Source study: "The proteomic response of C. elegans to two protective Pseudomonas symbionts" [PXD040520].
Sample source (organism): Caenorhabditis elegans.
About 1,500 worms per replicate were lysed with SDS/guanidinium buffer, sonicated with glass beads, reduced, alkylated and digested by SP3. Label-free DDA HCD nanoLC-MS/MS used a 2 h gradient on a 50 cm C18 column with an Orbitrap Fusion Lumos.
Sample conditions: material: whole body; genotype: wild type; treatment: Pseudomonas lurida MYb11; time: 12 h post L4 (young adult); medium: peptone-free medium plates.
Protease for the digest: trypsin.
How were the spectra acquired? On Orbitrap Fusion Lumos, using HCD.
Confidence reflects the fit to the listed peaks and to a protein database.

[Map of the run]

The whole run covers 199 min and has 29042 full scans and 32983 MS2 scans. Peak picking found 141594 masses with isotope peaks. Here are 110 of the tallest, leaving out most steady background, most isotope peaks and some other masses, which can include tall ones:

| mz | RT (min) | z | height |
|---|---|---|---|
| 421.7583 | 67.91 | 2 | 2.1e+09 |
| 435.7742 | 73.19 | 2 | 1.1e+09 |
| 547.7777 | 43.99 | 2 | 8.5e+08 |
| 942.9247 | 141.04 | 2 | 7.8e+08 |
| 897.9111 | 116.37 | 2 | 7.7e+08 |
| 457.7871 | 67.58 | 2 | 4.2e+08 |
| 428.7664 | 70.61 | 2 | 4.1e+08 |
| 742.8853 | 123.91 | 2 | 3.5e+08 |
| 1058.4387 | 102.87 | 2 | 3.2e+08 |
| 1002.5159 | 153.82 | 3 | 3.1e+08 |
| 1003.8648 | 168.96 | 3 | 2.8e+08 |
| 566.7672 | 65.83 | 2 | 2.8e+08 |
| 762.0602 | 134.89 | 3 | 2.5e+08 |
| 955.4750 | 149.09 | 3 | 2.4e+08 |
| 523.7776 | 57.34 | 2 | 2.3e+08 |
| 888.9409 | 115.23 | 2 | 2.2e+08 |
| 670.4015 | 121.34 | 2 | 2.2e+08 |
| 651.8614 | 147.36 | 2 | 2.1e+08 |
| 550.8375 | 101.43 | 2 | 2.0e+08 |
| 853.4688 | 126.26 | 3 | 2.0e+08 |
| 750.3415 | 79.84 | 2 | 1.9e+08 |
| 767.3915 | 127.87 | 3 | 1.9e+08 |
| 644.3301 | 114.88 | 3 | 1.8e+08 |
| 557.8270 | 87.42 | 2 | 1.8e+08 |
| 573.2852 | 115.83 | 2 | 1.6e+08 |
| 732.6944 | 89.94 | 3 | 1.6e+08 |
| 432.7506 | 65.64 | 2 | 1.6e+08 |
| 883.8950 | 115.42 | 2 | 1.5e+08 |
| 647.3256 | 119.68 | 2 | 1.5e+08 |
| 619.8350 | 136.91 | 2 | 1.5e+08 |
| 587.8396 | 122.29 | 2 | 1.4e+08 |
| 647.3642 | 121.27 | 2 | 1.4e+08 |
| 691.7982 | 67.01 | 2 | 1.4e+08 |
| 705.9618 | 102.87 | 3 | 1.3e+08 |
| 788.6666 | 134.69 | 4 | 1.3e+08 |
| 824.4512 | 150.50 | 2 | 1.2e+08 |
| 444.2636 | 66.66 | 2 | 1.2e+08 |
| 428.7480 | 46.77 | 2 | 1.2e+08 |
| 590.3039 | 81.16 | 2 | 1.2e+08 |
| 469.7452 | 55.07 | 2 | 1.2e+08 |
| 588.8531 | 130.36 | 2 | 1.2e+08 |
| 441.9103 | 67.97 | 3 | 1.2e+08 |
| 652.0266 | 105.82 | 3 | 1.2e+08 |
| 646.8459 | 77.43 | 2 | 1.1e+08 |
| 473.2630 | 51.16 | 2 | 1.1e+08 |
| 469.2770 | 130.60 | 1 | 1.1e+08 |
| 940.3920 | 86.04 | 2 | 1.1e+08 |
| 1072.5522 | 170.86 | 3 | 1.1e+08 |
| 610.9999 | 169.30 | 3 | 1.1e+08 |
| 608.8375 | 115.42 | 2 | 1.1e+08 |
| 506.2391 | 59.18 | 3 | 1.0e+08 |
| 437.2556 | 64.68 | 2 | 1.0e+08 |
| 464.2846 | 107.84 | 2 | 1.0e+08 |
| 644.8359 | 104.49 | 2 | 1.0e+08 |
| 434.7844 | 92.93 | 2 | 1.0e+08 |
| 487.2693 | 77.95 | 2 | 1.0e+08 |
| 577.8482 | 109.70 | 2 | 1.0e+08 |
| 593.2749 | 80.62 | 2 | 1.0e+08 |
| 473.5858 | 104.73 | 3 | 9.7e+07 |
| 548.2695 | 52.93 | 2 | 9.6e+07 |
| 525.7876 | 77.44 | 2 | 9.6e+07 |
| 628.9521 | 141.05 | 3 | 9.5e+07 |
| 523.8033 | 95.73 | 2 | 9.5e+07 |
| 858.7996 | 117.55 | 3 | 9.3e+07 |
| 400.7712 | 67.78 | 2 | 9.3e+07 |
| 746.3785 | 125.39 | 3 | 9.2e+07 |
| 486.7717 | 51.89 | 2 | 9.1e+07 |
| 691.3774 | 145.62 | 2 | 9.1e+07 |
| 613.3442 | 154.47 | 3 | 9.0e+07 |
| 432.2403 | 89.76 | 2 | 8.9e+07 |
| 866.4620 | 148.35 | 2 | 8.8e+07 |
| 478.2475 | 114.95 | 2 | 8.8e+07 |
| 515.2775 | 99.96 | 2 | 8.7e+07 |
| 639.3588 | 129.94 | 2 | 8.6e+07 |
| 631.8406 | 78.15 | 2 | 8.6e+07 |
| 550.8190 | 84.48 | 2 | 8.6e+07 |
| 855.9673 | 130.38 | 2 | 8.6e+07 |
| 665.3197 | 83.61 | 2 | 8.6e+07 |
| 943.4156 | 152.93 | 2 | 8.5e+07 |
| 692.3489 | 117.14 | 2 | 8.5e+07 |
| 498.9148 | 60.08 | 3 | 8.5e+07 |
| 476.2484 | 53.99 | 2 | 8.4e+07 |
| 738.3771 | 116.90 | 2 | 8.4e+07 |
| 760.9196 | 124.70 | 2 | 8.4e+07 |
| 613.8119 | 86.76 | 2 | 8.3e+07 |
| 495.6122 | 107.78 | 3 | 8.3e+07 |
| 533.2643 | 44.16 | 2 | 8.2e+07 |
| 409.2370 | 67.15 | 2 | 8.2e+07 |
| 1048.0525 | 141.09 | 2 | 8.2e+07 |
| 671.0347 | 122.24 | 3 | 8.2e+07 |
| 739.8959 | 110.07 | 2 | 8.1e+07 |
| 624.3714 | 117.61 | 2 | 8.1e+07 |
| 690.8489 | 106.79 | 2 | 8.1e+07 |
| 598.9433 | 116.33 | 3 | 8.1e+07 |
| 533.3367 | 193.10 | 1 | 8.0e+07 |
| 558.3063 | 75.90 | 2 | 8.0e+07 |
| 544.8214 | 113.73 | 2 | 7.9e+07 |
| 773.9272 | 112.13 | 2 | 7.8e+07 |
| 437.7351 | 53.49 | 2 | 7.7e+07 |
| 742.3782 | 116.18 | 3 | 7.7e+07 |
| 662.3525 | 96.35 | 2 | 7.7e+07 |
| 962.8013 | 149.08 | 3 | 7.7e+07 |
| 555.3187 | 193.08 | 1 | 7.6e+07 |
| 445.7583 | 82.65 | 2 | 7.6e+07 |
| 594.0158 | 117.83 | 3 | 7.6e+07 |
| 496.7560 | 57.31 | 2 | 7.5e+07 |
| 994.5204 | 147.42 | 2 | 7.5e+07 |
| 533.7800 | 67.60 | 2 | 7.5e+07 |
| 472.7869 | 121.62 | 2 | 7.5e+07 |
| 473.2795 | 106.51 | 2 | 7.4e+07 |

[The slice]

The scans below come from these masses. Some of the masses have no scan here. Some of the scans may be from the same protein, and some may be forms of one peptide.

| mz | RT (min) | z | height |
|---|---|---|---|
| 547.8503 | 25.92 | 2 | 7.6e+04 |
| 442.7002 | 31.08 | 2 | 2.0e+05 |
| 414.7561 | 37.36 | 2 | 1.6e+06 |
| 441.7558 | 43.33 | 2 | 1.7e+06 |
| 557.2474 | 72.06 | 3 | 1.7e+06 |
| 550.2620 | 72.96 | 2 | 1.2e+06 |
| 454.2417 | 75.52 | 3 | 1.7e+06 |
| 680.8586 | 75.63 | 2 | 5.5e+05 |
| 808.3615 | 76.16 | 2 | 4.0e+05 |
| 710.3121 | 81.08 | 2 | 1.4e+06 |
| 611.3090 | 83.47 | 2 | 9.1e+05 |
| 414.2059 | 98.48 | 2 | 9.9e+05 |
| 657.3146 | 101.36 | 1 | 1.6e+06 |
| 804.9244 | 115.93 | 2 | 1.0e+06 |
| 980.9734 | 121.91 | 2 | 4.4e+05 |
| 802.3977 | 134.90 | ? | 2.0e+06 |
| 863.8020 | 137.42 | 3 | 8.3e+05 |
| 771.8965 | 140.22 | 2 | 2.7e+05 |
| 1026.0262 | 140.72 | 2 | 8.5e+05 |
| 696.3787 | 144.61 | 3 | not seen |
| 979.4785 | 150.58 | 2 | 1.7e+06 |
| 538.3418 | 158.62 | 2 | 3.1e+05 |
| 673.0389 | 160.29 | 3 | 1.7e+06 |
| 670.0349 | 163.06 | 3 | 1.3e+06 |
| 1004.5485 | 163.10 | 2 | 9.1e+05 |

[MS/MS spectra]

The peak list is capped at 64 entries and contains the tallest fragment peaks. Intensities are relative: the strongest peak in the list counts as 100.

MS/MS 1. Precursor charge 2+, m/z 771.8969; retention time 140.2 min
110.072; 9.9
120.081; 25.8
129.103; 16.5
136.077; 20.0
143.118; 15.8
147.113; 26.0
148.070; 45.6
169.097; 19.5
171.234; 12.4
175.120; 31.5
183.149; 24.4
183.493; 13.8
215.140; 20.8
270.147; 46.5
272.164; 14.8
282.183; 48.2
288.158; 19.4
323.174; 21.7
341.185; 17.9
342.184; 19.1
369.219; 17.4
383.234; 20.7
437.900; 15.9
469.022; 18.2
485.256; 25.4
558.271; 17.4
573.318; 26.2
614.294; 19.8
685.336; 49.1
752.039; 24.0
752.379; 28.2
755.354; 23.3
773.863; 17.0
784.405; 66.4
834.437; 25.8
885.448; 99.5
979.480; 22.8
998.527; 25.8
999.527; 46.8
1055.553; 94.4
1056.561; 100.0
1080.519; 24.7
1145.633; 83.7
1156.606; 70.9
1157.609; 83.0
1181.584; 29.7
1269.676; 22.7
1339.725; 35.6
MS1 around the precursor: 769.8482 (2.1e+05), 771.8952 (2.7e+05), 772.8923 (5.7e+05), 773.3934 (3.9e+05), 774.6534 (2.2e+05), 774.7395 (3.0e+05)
Proposed peptide: none found

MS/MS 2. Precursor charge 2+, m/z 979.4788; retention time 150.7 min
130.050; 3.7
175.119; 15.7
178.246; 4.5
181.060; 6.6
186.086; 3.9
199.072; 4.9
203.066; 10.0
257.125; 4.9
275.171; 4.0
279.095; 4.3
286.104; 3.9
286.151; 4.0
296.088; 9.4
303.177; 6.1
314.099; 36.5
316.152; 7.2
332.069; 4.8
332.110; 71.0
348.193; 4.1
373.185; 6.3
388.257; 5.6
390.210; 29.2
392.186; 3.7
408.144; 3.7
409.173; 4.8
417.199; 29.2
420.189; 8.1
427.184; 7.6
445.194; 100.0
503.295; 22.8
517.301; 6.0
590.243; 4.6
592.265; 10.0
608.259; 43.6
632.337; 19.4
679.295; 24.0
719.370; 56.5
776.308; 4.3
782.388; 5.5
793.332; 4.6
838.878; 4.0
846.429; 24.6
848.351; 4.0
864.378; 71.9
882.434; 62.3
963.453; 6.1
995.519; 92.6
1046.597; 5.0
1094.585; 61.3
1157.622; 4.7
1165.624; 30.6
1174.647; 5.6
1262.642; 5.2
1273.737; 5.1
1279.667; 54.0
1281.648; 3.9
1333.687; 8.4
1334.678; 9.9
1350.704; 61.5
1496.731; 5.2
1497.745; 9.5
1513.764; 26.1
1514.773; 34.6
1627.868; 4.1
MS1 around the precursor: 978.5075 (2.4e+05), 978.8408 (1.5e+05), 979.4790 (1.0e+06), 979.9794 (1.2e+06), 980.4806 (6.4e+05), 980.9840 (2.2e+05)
Proposed peptide: [+42.0106]-SSDLYANAVLYSEISQR, 99%
Source protein: Nucleolar protein dao-5 (dao-5, Q9XVS4)
Peak annotations: y1 175.12, y2 303.18, y3 390.21, y4 503.30, y5 632.34, y6 719.37, y7 882.43, y8 995.52, y9 1094.59, y10 1165.62, y11 1279.67, y12 1350.70, y13 1513.76, b1 130.05, b3 332.11, b4 445.19, b5 608.26, b6 679.30, b7 793.33, b8 864.38, b9 963.45, y2-NH3 286.15, y3-NH3 373.19, y11-NH3 1262.64, y12-NH3 1333.69, y13-NH3 1496.73, b2-H2O 199.07, b3-H2O 314.10, b4-H2O 427.18, b5-H2O 590.24, b7-NH3 776.31, a4 417.20, int. AN 186.09, int. SD 203.07, int. ANA 257.13, int. SDL 316.15, int. LYA 348.19, int. YANA 420.19, y13 13C 1514.77

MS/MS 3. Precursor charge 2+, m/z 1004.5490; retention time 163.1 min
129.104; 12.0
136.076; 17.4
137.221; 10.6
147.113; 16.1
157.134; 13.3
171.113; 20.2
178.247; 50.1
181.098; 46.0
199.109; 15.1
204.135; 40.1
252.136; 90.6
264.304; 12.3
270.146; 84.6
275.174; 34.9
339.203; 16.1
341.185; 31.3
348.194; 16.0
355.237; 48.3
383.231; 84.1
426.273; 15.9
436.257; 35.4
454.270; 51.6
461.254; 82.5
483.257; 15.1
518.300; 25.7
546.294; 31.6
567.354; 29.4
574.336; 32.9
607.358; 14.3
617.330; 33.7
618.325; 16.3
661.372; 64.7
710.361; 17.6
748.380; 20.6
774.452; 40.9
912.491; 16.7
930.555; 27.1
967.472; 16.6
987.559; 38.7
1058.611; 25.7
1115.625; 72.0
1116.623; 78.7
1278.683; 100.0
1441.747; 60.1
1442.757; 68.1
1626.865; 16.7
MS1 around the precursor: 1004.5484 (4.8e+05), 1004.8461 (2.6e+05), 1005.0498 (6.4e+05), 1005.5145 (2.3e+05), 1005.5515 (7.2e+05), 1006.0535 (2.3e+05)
Proposed peptide: ALPTALYYGAGGVLSLWAGK, 99%
Source protein: Cytochrome b-c1 complex subunit Rieske, mitochondrial (isp-1, O44512)
Peak annotations: y1 147.11, y2 204.14, y3 275.17, y4 461.25, y5 574.34, y6 661.37, y7 774.45, y9 930.56, y10 987.56, y11 1058.61, y12 1115.63, y13 1278.68, y14 1441.75, y18²⁺ 912.49, b4 383.23, b5 454.27, b6 567.35, y1-H2O 129.10, b5-H2O 436.26, a2 157.13, a4 355.24, a5 426.27, int. PT-CO 171.11, int. PT-H2O 181.10, int. PT 199.11, int. PTA-H2O 252.14, int. PTA 270.15, int. ALY 348.19, int. PTALY 546.29, imm. Y 136.08, y12 13C 1116.62, y14 13C 1442.76

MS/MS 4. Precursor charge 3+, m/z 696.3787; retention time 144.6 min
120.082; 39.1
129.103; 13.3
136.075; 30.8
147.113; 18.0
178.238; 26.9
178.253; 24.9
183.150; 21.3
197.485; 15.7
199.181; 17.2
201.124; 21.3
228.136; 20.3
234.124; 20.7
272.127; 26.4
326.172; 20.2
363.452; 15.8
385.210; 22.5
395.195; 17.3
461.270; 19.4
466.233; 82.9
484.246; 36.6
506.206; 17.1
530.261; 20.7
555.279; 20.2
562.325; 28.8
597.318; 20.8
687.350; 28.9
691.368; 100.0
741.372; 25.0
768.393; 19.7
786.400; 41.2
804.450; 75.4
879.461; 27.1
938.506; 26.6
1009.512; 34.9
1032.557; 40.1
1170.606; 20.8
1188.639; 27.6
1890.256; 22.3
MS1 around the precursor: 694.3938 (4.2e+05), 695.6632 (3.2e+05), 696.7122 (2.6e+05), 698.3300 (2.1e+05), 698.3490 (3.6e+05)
Proposed peptide: SQLQTEVIGVDLIETVQSK, 98%
Source protein: VWFA domain-containing protein (CELE_R193.2, Q9N5F6)
Peak annotations: y1 147.11, y4 461.27, y5 562.33, y6 691.37, y7 804.45, y9 1032.56, y11 1188.64, b7 786.40, b11 1170.61, y1-H2O 129.10, b7-H2O 768.39, b9-H2O 938.51, int. GVD 272.13, int. IGVD 385.21

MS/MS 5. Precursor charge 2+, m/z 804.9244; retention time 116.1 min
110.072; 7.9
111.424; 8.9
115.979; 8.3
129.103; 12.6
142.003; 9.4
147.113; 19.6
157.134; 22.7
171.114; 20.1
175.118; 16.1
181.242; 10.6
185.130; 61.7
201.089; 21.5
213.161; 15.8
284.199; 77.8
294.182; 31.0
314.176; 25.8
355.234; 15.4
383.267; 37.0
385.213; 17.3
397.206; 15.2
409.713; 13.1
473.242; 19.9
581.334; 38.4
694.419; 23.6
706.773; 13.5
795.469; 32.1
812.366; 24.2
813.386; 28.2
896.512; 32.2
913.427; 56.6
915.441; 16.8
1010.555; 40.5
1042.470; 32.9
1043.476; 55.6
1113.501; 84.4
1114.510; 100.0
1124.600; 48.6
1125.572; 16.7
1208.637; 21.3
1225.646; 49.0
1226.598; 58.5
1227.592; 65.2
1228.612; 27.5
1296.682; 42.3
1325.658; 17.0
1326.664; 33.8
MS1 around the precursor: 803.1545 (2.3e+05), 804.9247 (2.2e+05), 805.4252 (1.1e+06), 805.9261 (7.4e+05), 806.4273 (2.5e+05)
Proposed peptide: VAIVLAETGGSLC[+57.0215]YR, 99%
Source protein: Peptidase S28 (pcp-2, G5EFJ8)
Peak annotations: y1 175.12, y7 812.37, y8 913.43, y9 1042.47, y10 1113.50, y11 1226.60, y12 1325.66, b2 171.11, b3 284.20, b4 383.27, y10 13C 1114.51, y11 13C 1227.59
Further peaks fit a co-eluting peptide: LAEATNNTTLSSIFK [z=2] - y1 147.11, b2 185.13, y2 294.18, y5 581.33, y6 694.42, y7 795.47, y8 896.51, y9 1010.56, y10 1124.60, y11 1225.65, y12 1296.68

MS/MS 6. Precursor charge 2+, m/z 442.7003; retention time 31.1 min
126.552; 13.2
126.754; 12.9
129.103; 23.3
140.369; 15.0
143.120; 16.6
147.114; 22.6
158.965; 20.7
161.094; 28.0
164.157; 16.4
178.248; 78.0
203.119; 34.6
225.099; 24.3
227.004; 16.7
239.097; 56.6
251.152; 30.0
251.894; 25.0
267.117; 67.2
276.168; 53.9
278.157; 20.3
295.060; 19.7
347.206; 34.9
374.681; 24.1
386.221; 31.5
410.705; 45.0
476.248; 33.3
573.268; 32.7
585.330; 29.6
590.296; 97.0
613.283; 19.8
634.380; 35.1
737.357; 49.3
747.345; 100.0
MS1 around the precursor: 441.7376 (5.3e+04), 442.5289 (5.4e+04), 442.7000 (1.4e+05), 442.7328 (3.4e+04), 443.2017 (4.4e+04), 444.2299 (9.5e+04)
Proposed peptide: M[+15.9949]FNEATR, 99%
Source protein: Nucleolar protein dao-5 (dao-5, Q9XVS4)
Peak annotations: y2 276.17, y3 347.21, y4 476.25, y5 590.30, y6 737.36, y5-NH3 573.27, a2 267.12, parent-CH4SO²⁺ 410.71

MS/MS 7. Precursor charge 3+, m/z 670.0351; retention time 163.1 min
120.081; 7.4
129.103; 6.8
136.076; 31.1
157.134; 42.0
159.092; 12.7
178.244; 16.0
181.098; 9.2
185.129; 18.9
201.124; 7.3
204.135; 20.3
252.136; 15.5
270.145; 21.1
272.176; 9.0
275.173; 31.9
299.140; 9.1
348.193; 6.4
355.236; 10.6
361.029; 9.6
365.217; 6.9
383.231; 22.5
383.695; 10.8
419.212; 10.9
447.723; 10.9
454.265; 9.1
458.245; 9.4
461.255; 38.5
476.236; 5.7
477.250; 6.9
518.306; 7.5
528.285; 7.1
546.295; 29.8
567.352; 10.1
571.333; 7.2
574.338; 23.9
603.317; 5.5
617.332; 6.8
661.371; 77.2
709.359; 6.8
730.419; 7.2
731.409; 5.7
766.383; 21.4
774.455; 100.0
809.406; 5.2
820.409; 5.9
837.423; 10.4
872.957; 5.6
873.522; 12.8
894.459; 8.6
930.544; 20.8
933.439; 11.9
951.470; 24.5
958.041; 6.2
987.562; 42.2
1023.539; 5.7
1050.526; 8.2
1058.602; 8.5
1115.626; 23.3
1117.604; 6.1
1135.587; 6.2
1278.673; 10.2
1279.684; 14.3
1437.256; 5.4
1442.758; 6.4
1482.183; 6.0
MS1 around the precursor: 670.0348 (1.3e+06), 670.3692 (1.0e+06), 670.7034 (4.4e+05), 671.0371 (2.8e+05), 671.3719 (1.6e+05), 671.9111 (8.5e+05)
Same neutral mass as scan 3, at another charge and at about the same time. Recurring here: that scan's y4, y5, y6, y7, y9, y10, y11 and y12.
Proposed peptide: ALPTALYYGAGGVLSLWAGK, 99%
Source protein: Cytochrome b-c1 complex subunit Rieske, mitochondrial (isp-1, O44512)
Peak annotations: y2 204.14, y3 275.17, y4 461.26, y5 574.34, y6 661.37, y7 774.46, y8 873.52, y9 930.54, y10 987.56, y11 1058.60, y12 1115.63, b2 185.13, b4 383.23, b5 454.27, b6 567.35, b7 730.42, b12 1135.59, y1-H2O 129.10, b4-H2O 365.22, a2 157.13, a4 355.24, int. LS 201.12, int. PTA-H2O 252.14, int. PTA 270.15, int. ALY 348.19, int. SLWA 458.25, int. PTALY 546.30, int. PTALYY 709.36, imm. Y 136.08, imm. W 159.09

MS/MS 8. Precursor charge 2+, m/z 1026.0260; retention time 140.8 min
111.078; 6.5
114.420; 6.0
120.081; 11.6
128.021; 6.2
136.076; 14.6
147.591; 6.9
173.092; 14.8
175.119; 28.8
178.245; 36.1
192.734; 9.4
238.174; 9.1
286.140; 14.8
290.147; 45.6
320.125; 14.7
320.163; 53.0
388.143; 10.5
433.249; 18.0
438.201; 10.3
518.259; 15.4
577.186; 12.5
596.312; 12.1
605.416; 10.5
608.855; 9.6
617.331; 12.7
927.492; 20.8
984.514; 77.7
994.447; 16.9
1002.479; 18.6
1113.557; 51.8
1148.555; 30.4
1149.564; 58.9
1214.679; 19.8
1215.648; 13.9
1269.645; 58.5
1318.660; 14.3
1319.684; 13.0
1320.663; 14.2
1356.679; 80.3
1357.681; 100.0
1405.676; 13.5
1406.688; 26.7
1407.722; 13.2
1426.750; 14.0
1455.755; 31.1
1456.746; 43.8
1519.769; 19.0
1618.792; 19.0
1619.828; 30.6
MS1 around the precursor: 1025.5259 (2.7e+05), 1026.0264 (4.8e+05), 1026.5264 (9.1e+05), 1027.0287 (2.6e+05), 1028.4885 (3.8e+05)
Proposed peptide: TAFLYVSGVEGPNVVLDDR, 99%
Source protein: Peptidase S28 (pcp-2, G5EFJ8)
Peak annotations: y1 175.12, y2 290.15, y4 518.26, y5 617.33, y8 927.49, y9 984.51, y10 1113.56, y12 1269.65, y13 1356.68, y14 1455.76, y15 1618.79, b2 173.09, b3 320.16, b4 433.25, b5 596.31, y3-NH3 388.14, int. GVE 286.14, imm. F 120.08, imm. Y 136.08, y13 13C 1357.68, y14 13C 1456.75

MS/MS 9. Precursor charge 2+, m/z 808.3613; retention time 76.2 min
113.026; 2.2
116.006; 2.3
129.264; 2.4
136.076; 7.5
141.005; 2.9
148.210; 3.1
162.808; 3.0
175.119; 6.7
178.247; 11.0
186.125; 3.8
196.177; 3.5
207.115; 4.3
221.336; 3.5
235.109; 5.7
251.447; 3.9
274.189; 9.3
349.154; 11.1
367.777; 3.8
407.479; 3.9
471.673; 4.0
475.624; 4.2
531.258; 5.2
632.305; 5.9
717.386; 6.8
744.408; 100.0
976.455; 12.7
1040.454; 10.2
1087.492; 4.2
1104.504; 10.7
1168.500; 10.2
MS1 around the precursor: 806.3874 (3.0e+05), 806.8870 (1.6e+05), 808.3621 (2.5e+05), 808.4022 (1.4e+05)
Proposed peptide: YANVQFNM[+15.9949]DQDVR, 99%
Source protein: Peptidase S28 (pcp-2, G5EFJ8)
Peak annotations: y1 175.12, y2 274.19, y5 632.31, y8 1040.45, b2 235.11, b3 349.15, y8-CH4SO 976.46, a2 207.12, imm. Y 136.08

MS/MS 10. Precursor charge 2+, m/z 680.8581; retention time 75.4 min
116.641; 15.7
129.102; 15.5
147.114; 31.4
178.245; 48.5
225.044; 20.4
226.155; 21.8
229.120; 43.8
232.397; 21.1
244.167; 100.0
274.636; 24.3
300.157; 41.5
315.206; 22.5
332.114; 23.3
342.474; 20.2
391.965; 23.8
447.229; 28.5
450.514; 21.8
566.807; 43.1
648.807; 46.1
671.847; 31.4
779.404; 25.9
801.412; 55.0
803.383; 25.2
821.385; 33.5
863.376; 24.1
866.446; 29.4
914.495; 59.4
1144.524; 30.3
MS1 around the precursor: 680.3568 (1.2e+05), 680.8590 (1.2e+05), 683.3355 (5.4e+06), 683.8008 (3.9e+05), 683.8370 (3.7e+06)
Proposed peptide: LDAFLKDNEAPK, 99%
Source protein: Nucleolar protein dao-5 (dao-5, Q9XVS4)
Peak annotations: y1 147.11, y2 244.17, y3 315.21, y7 801.41, y8 914.50, y10²⁺ 566.81, b2 229.12, b3 300.16, b4 447.23, y1-H2O 129.10, y2-H2O 226.16

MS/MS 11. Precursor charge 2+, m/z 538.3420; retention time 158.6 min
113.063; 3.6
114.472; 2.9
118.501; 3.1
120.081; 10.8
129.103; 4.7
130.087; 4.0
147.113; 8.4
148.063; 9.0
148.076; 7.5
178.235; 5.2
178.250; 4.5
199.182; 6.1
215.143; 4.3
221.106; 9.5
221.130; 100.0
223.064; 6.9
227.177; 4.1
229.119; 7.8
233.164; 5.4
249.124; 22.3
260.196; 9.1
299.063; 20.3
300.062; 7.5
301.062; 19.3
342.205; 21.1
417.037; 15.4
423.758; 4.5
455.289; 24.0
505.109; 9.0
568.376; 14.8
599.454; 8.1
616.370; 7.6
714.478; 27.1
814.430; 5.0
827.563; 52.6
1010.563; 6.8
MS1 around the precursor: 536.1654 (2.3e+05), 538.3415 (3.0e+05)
Proposed peptide: TFLDILLIK, 99%
Source protein: VWFA domain-containing protein (CELE_R193.2, Q9N5F6)
Peak annotations: y1 147.11, y2 260.20, y5 599.45, y6 714.48, y7 827.56, b2 249.12, y1-H2O 129.10, y1-NH3 130.09, a2 221.13, int. IL-CO 199.18, int. IL 227.18, int. LD 229.12, int. LDI 342.21, int. LDIL 455.29, imm. F 120.08

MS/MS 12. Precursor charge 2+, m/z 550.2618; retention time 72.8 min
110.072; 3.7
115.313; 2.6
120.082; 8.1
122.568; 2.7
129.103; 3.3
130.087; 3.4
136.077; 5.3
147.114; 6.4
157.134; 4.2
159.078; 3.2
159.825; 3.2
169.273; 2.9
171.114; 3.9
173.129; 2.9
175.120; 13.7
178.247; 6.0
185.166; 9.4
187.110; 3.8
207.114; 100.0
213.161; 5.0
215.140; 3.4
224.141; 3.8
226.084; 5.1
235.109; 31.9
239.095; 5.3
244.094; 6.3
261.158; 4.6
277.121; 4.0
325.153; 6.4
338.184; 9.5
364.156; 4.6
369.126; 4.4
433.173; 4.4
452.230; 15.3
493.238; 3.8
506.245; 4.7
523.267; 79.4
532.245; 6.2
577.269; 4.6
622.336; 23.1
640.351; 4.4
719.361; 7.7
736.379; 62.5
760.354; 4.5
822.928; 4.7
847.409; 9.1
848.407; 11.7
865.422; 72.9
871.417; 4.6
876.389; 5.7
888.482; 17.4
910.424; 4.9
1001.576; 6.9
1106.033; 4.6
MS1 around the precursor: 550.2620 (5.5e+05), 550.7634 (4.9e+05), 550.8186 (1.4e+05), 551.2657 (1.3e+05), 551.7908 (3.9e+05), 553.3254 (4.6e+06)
Proposed peptide: SFENVANYR, 99%
Source protein: Ras protein let-60 (let-60, P22981)
Peak annotations: y1 175.12, y2 338.18, y3 452.23, y4 523.27, y5 622.34, y6 736.38, y7 865.42, b2 235.11, b3 364.16, b5 577.27, y4-NH3 506.25, y7-H2O 847.41, a2 207.11, int. VA 171.11, int. EN-H2O 226.08, int. EN 244.09, int. FE 277.12, imm. F 120.08, imm. Y 136.08

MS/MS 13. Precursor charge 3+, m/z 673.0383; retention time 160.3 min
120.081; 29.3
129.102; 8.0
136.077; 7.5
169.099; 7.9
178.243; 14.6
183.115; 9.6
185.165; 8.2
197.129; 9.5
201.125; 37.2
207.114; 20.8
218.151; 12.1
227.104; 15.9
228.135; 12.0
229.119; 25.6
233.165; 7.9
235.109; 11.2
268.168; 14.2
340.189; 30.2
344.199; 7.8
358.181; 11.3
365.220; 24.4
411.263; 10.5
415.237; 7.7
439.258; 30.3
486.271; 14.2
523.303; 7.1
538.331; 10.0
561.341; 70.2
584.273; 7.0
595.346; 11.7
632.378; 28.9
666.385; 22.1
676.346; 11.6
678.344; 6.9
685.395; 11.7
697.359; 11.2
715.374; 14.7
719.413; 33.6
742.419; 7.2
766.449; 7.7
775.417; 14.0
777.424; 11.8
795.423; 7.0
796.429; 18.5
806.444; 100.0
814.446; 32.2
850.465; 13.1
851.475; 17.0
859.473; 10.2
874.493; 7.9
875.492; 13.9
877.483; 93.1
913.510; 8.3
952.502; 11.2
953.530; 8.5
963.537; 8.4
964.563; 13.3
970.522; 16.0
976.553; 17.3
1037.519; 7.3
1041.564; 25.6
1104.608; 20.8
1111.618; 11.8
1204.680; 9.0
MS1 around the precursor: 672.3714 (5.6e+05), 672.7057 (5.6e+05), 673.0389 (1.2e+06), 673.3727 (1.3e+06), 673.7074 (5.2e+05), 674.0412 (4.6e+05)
Proposed peptide: EVFPELVVGAVASSAPVFAK, 99%
Source protein: Peptidase S28 (pcp-2, G5EFJ8)
Peak annotations: y2 218.15, y3 365.22, y3²⁺ 183.12, y5 561.34, y6 632.38, y7 719.41, y8 806.44, y9 877.48, y10 976.55, y12 1104.61, b2 229.12, b6 715.37, b7 814.45, b8 913.51, b9 970.52, b10 1041.56, y1-H2O 129.10, y9-H2O 859.47, b3-H2O 358.18, b5-H2O 584.27, b6-H2O 697.36, b7-H2O 796.43, a2 201.13, int. AP 169.10, int. PV 197.13, int. PE 227.10, int. VGA 228.14, int. APV 268.17, int. PEL 340.19, int. VFP 344.20, int. APVF 415.24, int. PELV 439.26, int. PELVVG 595.35, imm. F 120.08

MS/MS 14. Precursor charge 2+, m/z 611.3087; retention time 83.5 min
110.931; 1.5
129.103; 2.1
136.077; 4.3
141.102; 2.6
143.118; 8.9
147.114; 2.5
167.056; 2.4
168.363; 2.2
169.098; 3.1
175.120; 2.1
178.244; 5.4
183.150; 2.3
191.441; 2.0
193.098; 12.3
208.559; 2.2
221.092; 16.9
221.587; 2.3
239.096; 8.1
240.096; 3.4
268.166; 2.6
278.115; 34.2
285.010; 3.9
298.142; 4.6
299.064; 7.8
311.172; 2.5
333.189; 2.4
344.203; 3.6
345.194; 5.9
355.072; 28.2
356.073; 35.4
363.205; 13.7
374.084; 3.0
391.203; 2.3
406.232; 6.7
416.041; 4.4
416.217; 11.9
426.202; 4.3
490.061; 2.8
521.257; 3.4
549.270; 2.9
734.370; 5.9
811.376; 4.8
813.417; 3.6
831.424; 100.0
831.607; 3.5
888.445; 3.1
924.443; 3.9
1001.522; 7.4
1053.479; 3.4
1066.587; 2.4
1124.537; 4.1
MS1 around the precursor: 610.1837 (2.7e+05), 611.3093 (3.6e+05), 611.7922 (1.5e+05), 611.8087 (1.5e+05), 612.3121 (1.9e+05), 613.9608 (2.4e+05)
Proposed peptide: GYGIPNVDTSAK, 99%
Source protein: Ras protein let-60 (let-60, P22981)
Peak annotations: y1 147.11, y4 406.23, y5 521.26, y7 734.37, y8 831.42, y8²⁺ 416.22, y10 1001.52, b2 221.09, b3 278.12, b4 391.20, y1-H2O 129.10, y8-H2O 813.42, a2 193.10, a4 363.21, int. GIP 268.17, int. PNV 311.17, int. PNVD 426.20, imm. Y 136.08

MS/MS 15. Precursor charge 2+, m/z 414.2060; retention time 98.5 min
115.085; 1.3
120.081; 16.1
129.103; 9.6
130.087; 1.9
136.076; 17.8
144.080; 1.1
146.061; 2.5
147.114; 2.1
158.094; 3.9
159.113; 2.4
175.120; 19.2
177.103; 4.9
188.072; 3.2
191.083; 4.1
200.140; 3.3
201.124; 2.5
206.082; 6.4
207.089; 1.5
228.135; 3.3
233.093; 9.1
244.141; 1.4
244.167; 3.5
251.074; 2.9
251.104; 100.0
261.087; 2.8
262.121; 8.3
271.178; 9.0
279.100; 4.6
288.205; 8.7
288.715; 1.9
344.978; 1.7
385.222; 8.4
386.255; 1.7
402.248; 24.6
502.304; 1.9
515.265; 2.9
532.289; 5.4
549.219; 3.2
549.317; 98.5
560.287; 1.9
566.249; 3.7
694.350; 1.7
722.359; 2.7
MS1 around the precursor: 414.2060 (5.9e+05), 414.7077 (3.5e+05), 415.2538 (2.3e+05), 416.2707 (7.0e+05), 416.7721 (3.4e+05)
Proposed peptide: none found

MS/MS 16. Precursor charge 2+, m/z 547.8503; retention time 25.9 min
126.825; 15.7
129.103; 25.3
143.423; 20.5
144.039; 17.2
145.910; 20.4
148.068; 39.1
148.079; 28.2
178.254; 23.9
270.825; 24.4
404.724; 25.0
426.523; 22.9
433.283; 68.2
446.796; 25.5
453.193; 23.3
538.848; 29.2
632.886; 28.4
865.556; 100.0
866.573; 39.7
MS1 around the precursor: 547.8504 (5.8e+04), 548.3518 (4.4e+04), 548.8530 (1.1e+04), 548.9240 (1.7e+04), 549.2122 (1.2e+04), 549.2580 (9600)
Proposed peptide: KTPVKPTPVK, 60%
Source protein: Nucleolar protein dao-5 (dao-5, Q9XVS4), if the peptide is right
Peak annotations: y8 865.56, y8²⁺ 433.28, y1-H2O 129.10, parent-H2O²⁺ 538.85

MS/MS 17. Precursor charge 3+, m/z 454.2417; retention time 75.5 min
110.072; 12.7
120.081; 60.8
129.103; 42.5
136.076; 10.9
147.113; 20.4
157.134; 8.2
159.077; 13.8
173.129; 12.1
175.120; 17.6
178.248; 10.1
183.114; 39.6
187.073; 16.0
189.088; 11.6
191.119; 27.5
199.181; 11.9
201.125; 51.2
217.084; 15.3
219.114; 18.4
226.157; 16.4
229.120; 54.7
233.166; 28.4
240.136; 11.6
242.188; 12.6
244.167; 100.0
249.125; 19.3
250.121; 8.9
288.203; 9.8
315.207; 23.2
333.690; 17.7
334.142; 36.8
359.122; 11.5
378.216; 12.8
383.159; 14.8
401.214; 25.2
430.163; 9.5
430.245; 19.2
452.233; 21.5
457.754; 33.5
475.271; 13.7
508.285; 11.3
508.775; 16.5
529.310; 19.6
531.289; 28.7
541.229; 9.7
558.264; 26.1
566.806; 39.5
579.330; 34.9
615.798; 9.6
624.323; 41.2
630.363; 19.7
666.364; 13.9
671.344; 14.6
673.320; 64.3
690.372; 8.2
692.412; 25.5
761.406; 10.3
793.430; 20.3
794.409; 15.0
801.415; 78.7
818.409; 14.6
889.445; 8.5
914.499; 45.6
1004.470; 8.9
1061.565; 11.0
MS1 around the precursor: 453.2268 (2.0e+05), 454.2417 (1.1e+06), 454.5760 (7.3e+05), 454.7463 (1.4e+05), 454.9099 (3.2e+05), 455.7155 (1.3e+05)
The same neutral mass as scan 10, in a different charge state and at about the same time. The peaks in common include scan 10's b2, y1, y2, y3, y7, y8 and y10²⁺.
Proposed peptide: LDAFLKDNEAPK, 99%
Source protein: Nucleolar protein dao-5 (dao-5, Q9XVS4)
Peak annotations: y1 147.11, y2 244.17, y3 315.21, y6 673.32, y7 801.42, y7²⁺ 401.21, y8 914.50, y8²⁺ 457.75, y9 1061.57, y9²⁺ 531.29, y10²⁺ 566.81, y11²⁺ 624.32, b2 229.12, y1-H2O 129.10, y2-H2O 226.16, a2 201.13, int. DA-CO 159.08, int. DA 187.07, int. AF-CO 191.12, int. AF 219.11, int. LK 242.19, int. DAF 334.14, int. DNE 359.12, int. DNEA 430.16, imm. F 120.08

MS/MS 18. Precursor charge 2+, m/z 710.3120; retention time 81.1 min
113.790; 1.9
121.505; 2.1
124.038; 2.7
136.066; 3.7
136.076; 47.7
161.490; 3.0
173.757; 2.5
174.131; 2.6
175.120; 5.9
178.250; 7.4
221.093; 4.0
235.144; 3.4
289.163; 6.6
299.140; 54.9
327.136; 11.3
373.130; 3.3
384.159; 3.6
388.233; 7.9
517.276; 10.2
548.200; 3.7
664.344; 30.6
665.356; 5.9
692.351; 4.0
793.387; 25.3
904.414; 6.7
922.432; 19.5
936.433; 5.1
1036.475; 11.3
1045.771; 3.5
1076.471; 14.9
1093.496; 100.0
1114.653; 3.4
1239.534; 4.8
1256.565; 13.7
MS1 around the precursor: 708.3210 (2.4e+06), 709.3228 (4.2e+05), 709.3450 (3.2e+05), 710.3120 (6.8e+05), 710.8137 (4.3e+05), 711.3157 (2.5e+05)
Proposed peptide: YYGNEEFEVNR, 99%
Source protein: Heavy metal tolerance factor 1 (hmt-1, G5EFD4)
Peak annotations: y1 175.12, y2 289.16, y3 388.23, y4 517.28, y5 664.34, y6 793.39, y7 922.43, y8 1036.48, y9 1093.50, y10 1256.57, b2 327.14, b3 384.16, y7-H2O 904.41, y9-NH3 1076.47, y10-NH3 1239.53, a2 299.14, int. YG 221.09, imm. Y 136.08

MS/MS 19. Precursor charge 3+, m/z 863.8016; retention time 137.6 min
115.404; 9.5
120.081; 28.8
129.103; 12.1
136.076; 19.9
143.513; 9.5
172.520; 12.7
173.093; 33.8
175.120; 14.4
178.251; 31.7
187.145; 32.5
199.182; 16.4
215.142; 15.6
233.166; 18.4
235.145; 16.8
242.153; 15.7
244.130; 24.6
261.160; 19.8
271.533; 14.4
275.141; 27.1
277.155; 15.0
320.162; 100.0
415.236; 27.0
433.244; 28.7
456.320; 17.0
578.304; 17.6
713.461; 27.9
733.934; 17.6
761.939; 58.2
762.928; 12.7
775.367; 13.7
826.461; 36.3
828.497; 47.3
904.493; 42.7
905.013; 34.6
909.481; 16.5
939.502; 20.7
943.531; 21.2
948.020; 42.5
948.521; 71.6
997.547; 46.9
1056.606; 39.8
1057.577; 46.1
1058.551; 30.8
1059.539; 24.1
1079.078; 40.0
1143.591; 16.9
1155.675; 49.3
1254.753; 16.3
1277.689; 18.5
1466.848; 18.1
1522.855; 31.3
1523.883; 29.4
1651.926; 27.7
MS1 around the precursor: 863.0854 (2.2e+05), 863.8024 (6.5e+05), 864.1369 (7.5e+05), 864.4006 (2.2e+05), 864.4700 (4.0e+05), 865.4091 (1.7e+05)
Compared with scan 8, the neutral mass is about 538.35 Da heavier. The peaks in common include that scan's b2, b3 and b4. Moved by the same mass: that scan's y1 to 713.46 (y6 here), y2 to 828.50 (y7 here), y4 to 1056.61 (y9 here), y5 to 1155.68 (y10 here), y9 to 1522.86 (y14 here).
Proposed peptide: TAFLYVSGVEGPNVVLDDRTPIVK, 99%
Source protein: Peptidase S28 (pcp-2, G5EFJ8)
Peak annotations: y4 456.32, y6 713.46, y7 828.50, y8 943.53, y9 1056.61, y10 1155.68, y11 1254.75, y14 1522.86, y14²⁺ 761.94, y15 1651.93, y15²⁺ 826.46, y17²⁺ 904.49, y18²⁺ 948.02, y19²⁺ 997.55, y20²⁺ 1079.08, b2 173.09, b3 320.16, b4 433.24, y1-H2O 129.10, y18-NH3²⁺ 939.50, b4-H2O 415.24, b5-H2O 578.30, b20-H2O²⁺ 1058.55, int. FL-CO 233.17, int. VSG 244.13, int. FL 261.16, int. LY 277.16, imm. F 120.08, imm. Y 136.08, y18²⁺ 13C 948.52

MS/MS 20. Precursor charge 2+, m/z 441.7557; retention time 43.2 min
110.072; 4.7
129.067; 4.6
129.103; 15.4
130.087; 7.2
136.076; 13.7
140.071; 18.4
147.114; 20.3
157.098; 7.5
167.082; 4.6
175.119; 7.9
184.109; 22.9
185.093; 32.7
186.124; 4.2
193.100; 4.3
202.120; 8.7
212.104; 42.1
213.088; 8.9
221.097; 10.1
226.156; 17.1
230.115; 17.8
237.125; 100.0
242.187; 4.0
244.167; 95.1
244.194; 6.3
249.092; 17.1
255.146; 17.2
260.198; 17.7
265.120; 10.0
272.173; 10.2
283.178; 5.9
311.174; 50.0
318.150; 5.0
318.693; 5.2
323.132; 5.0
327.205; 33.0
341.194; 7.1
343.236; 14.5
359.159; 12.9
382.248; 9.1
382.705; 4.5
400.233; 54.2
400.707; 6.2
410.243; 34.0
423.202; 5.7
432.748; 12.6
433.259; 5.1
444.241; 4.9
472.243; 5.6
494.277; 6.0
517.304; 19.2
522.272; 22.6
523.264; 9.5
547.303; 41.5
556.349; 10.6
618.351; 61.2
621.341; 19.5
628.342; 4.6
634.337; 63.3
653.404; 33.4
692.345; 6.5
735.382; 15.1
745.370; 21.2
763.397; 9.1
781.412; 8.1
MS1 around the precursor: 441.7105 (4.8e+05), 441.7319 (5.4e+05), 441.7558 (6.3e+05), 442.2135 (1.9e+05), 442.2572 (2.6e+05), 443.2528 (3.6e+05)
Proposed peptide: QTPNVVPK, 99%
Source protein: Nucleolar protein dao-5 (dao-5, Q9XVS4)
Peak annotations: y1 147.11, y2 244.17, y3 343.24, y5 556.35, y6 653.40, y6²⁺ 327.21, b2 230.12, y1-H2O 129.10, y1-NH3 130.09, y2-H2O 226.16, y6-NH3²⁺ 318.69, b2-H2O 212.10, b2-NH3 213.09, b4-H2O 423.20, b5-H2O 522.27, b6-H2O 621.34, a2 202.12, int. PNV 311.17, int. PNVV 410.24
Further peaks fit a co-eluting peptide: M[+15.9949]TSFGAPR [z=2] - y1 175.12, b2 249.09, y2 272.17, y4 400.23, y5 547.30, y6 634.34, y7 735.38

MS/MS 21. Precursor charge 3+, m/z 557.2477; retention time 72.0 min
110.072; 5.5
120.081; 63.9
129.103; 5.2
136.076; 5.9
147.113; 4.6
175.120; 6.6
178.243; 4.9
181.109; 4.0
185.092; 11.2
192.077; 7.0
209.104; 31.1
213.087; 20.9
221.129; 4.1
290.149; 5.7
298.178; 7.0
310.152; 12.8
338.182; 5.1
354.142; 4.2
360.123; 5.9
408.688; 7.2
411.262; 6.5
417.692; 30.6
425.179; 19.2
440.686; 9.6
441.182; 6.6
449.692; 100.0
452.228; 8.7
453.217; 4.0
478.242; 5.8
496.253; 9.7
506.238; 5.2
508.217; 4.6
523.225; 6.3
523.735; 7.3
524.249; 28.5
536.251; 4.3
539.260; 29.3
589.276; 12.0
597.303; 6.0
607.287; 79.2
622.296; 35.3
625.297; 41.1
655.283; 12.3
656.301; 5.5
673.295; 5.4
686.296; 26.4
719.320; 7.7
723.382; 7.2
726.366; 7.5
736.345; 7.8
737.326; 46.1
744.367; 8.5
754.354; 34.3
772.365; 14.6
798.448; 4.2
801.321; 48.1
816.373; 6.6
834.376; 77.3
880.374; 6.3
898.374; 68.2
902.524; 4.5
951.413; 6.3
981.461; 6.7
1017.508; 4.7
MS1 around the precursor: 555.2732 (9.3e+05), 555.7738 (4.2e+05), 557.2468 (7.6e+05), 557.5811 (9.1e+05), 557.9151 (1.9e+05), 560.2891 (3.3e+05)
Proposed peptide: AHTDVTFPDM[+15.9949]SNYR, 99%
Source protein: Cytochrome b-c1 complex subunit Rieske, mitochondrial (isp-1, O44512)
Peak annotations: y1 175.12, y2 338.18, y3 452.23, y4 539.26, y5 686.30, y6 801.32, y7 898.37, y7²⁺ 449.69, y8²⁺ 523.23, b2 209.10, b3 310.15, b4 425.18, b5 524.25, b6 625.30, b7 772.37, y5-CH4SO 622.30, y6-CH4SO 737.33, y7-CH4SO 834.38, y7-H2O 880.37, y7-CH4SO²⁺ 417.69, y7-H2O²⁺ 440.69, y7-NH3²⁺ 441.18, b5-H2O 506.24, b6-H2O 607.29, b7-H2O 754.35, a2 181.11, a5 496.25, a6 597.30, a7 744.37, int. PD-CO 185.09, int. PD 213.09, int. HTD 354.14, int. PDM[+15.9949] 360.12, imm. H 110.07, imm. F 120.08, imm. Y 136.08

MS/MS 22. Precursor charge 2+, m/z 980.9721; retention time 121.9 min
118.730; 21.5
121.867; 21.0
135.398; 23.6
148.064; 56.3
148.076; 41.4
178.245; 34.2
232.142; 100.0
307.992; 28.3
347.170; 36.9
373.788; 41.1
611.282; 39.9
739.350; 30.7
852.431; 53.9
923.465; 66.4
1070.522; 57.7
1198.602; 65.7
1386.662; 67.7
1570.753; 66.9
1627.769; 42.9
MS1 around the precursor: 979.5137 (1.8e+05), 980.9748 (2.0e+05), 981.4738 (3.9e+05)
Proposed peptide: FSVGPSSTQFALQTYN[+0.9840]GR, 99%
Source protein: VWFA domain-containing protein (CELE_R193.2, Q9N5F6)
Peak annotations: y2 232.14, y3 347.17, y5 611.28, y6 739.35, y7 852.43, y8 923.47, y9 1070.52, y10 1198.60, y12 1386.66, y14 1570.75, y15 1627.77

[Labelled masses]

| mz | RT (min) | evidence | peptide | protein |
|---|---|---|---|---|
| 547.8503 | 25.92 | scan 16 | KTPVKPTPVK (uncertain) | dao-5, if the peptide is right |
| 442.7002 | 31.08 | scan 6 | M[+15.9949]FNEATR | dao-5 |
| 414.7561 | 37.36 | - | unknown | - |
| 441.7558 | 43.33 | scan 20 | QTPNVVPK | dao-5 |
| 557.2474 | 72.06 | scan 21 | AHTDVTFPDM[+15.9949]SNYR | isp-1 |
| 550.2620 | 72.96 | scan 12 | SFENVANYR | let-60 |
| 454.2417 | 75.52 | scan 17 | LDAFLKDNEAPK | dao-5 |
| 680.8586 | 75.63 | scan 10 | LDAFLKDNEAPK | dao-5 |
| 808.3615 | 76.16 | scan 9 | YANVQFNM[+15.9949]DQDVR | pcp-2 |
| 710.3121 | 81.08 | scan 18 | YYGNEEFEVNR | hmt-1 |
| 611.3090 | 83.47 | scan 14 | GYGIPNVDTSAK | let-60 |
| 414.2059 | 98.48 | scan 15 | unknown | - |
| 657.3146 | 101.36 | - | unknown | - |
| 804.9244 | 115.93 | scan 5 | VAIVLAETGGSLC[+57.0215]YR | pcp-2 |
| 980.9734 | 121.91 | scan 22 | FSVGPSSTQFALQTYN[+0.9840]GR | VWFA domain-containing protein (Q9N5F6) |
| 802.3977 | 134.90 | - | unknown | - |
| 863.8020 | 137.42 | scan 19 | TAFLYVSGVEGPNVVLDDRTPIVK | pcp-2 |
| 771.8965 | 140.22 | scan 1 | unknown | - |
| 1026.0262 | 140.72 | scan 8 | TAFLYVSGVEGPNVVLDDR | pcp-2 |
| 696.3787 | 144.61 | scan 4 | SQLQTEVIGVDLIETVQSK | VWFA domain-containing protein (Q9N5F6) |
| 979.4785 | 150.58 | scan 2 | [+42.0106]-SSDLYANAVLYSEISQR | dao-5 |
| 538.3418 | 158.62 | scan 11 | TFLDILLIK | VWFA domain-containing protein (Q9N5F6) |
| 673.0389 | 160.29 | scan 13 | EVFPELVVGAVASSAPVFAK | pcp-2 |
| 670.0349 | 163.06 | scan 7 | ALPTALYYGAGGVLSLWAGK | isp-1 |
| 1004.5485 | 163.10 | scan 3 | ALPTALYYGAGGVLSLWAGK | isp-1 |

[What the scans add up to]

- Scans 2, 6, 10, 17 and 20: 4 peptides of Nucleolar protein dao-5 (dao-5, Q9XVS4). These scans cover residues 2-18, 26-32, 35-46 and 724-731 of its 971 residues. Scan 16 may belong here too.
- Scans 3, 7 and 21: 2 peptides of Cytochrome b-c1 complex subunit Rieske, mitochondrial (isp-1, O44512). These scans cover residues 79-92 and 112-131 of its 276 residues.
- Scans 4, 11 and 22: 3 peptides of VWFA domain-containing protein (CELE_R193.2, Q9N5F6). These scans cover residues 579-597, 1119-1127 and 1526-1543 of its 1897 residues.
- Scans 5, 8, 9, 13 and 19: 5 peptides of Peptidase S28 (pcp-2, G5EFJ8). These scans cover residues 79-102, 152-164, 211-225 and 709-728 of its 1080 residues.
- Scans 12 and 14: 2 peptides of Ras protein let-60 (let-60, P22981). These scans cover residues 89-97 and 136-147 of its 184 residues.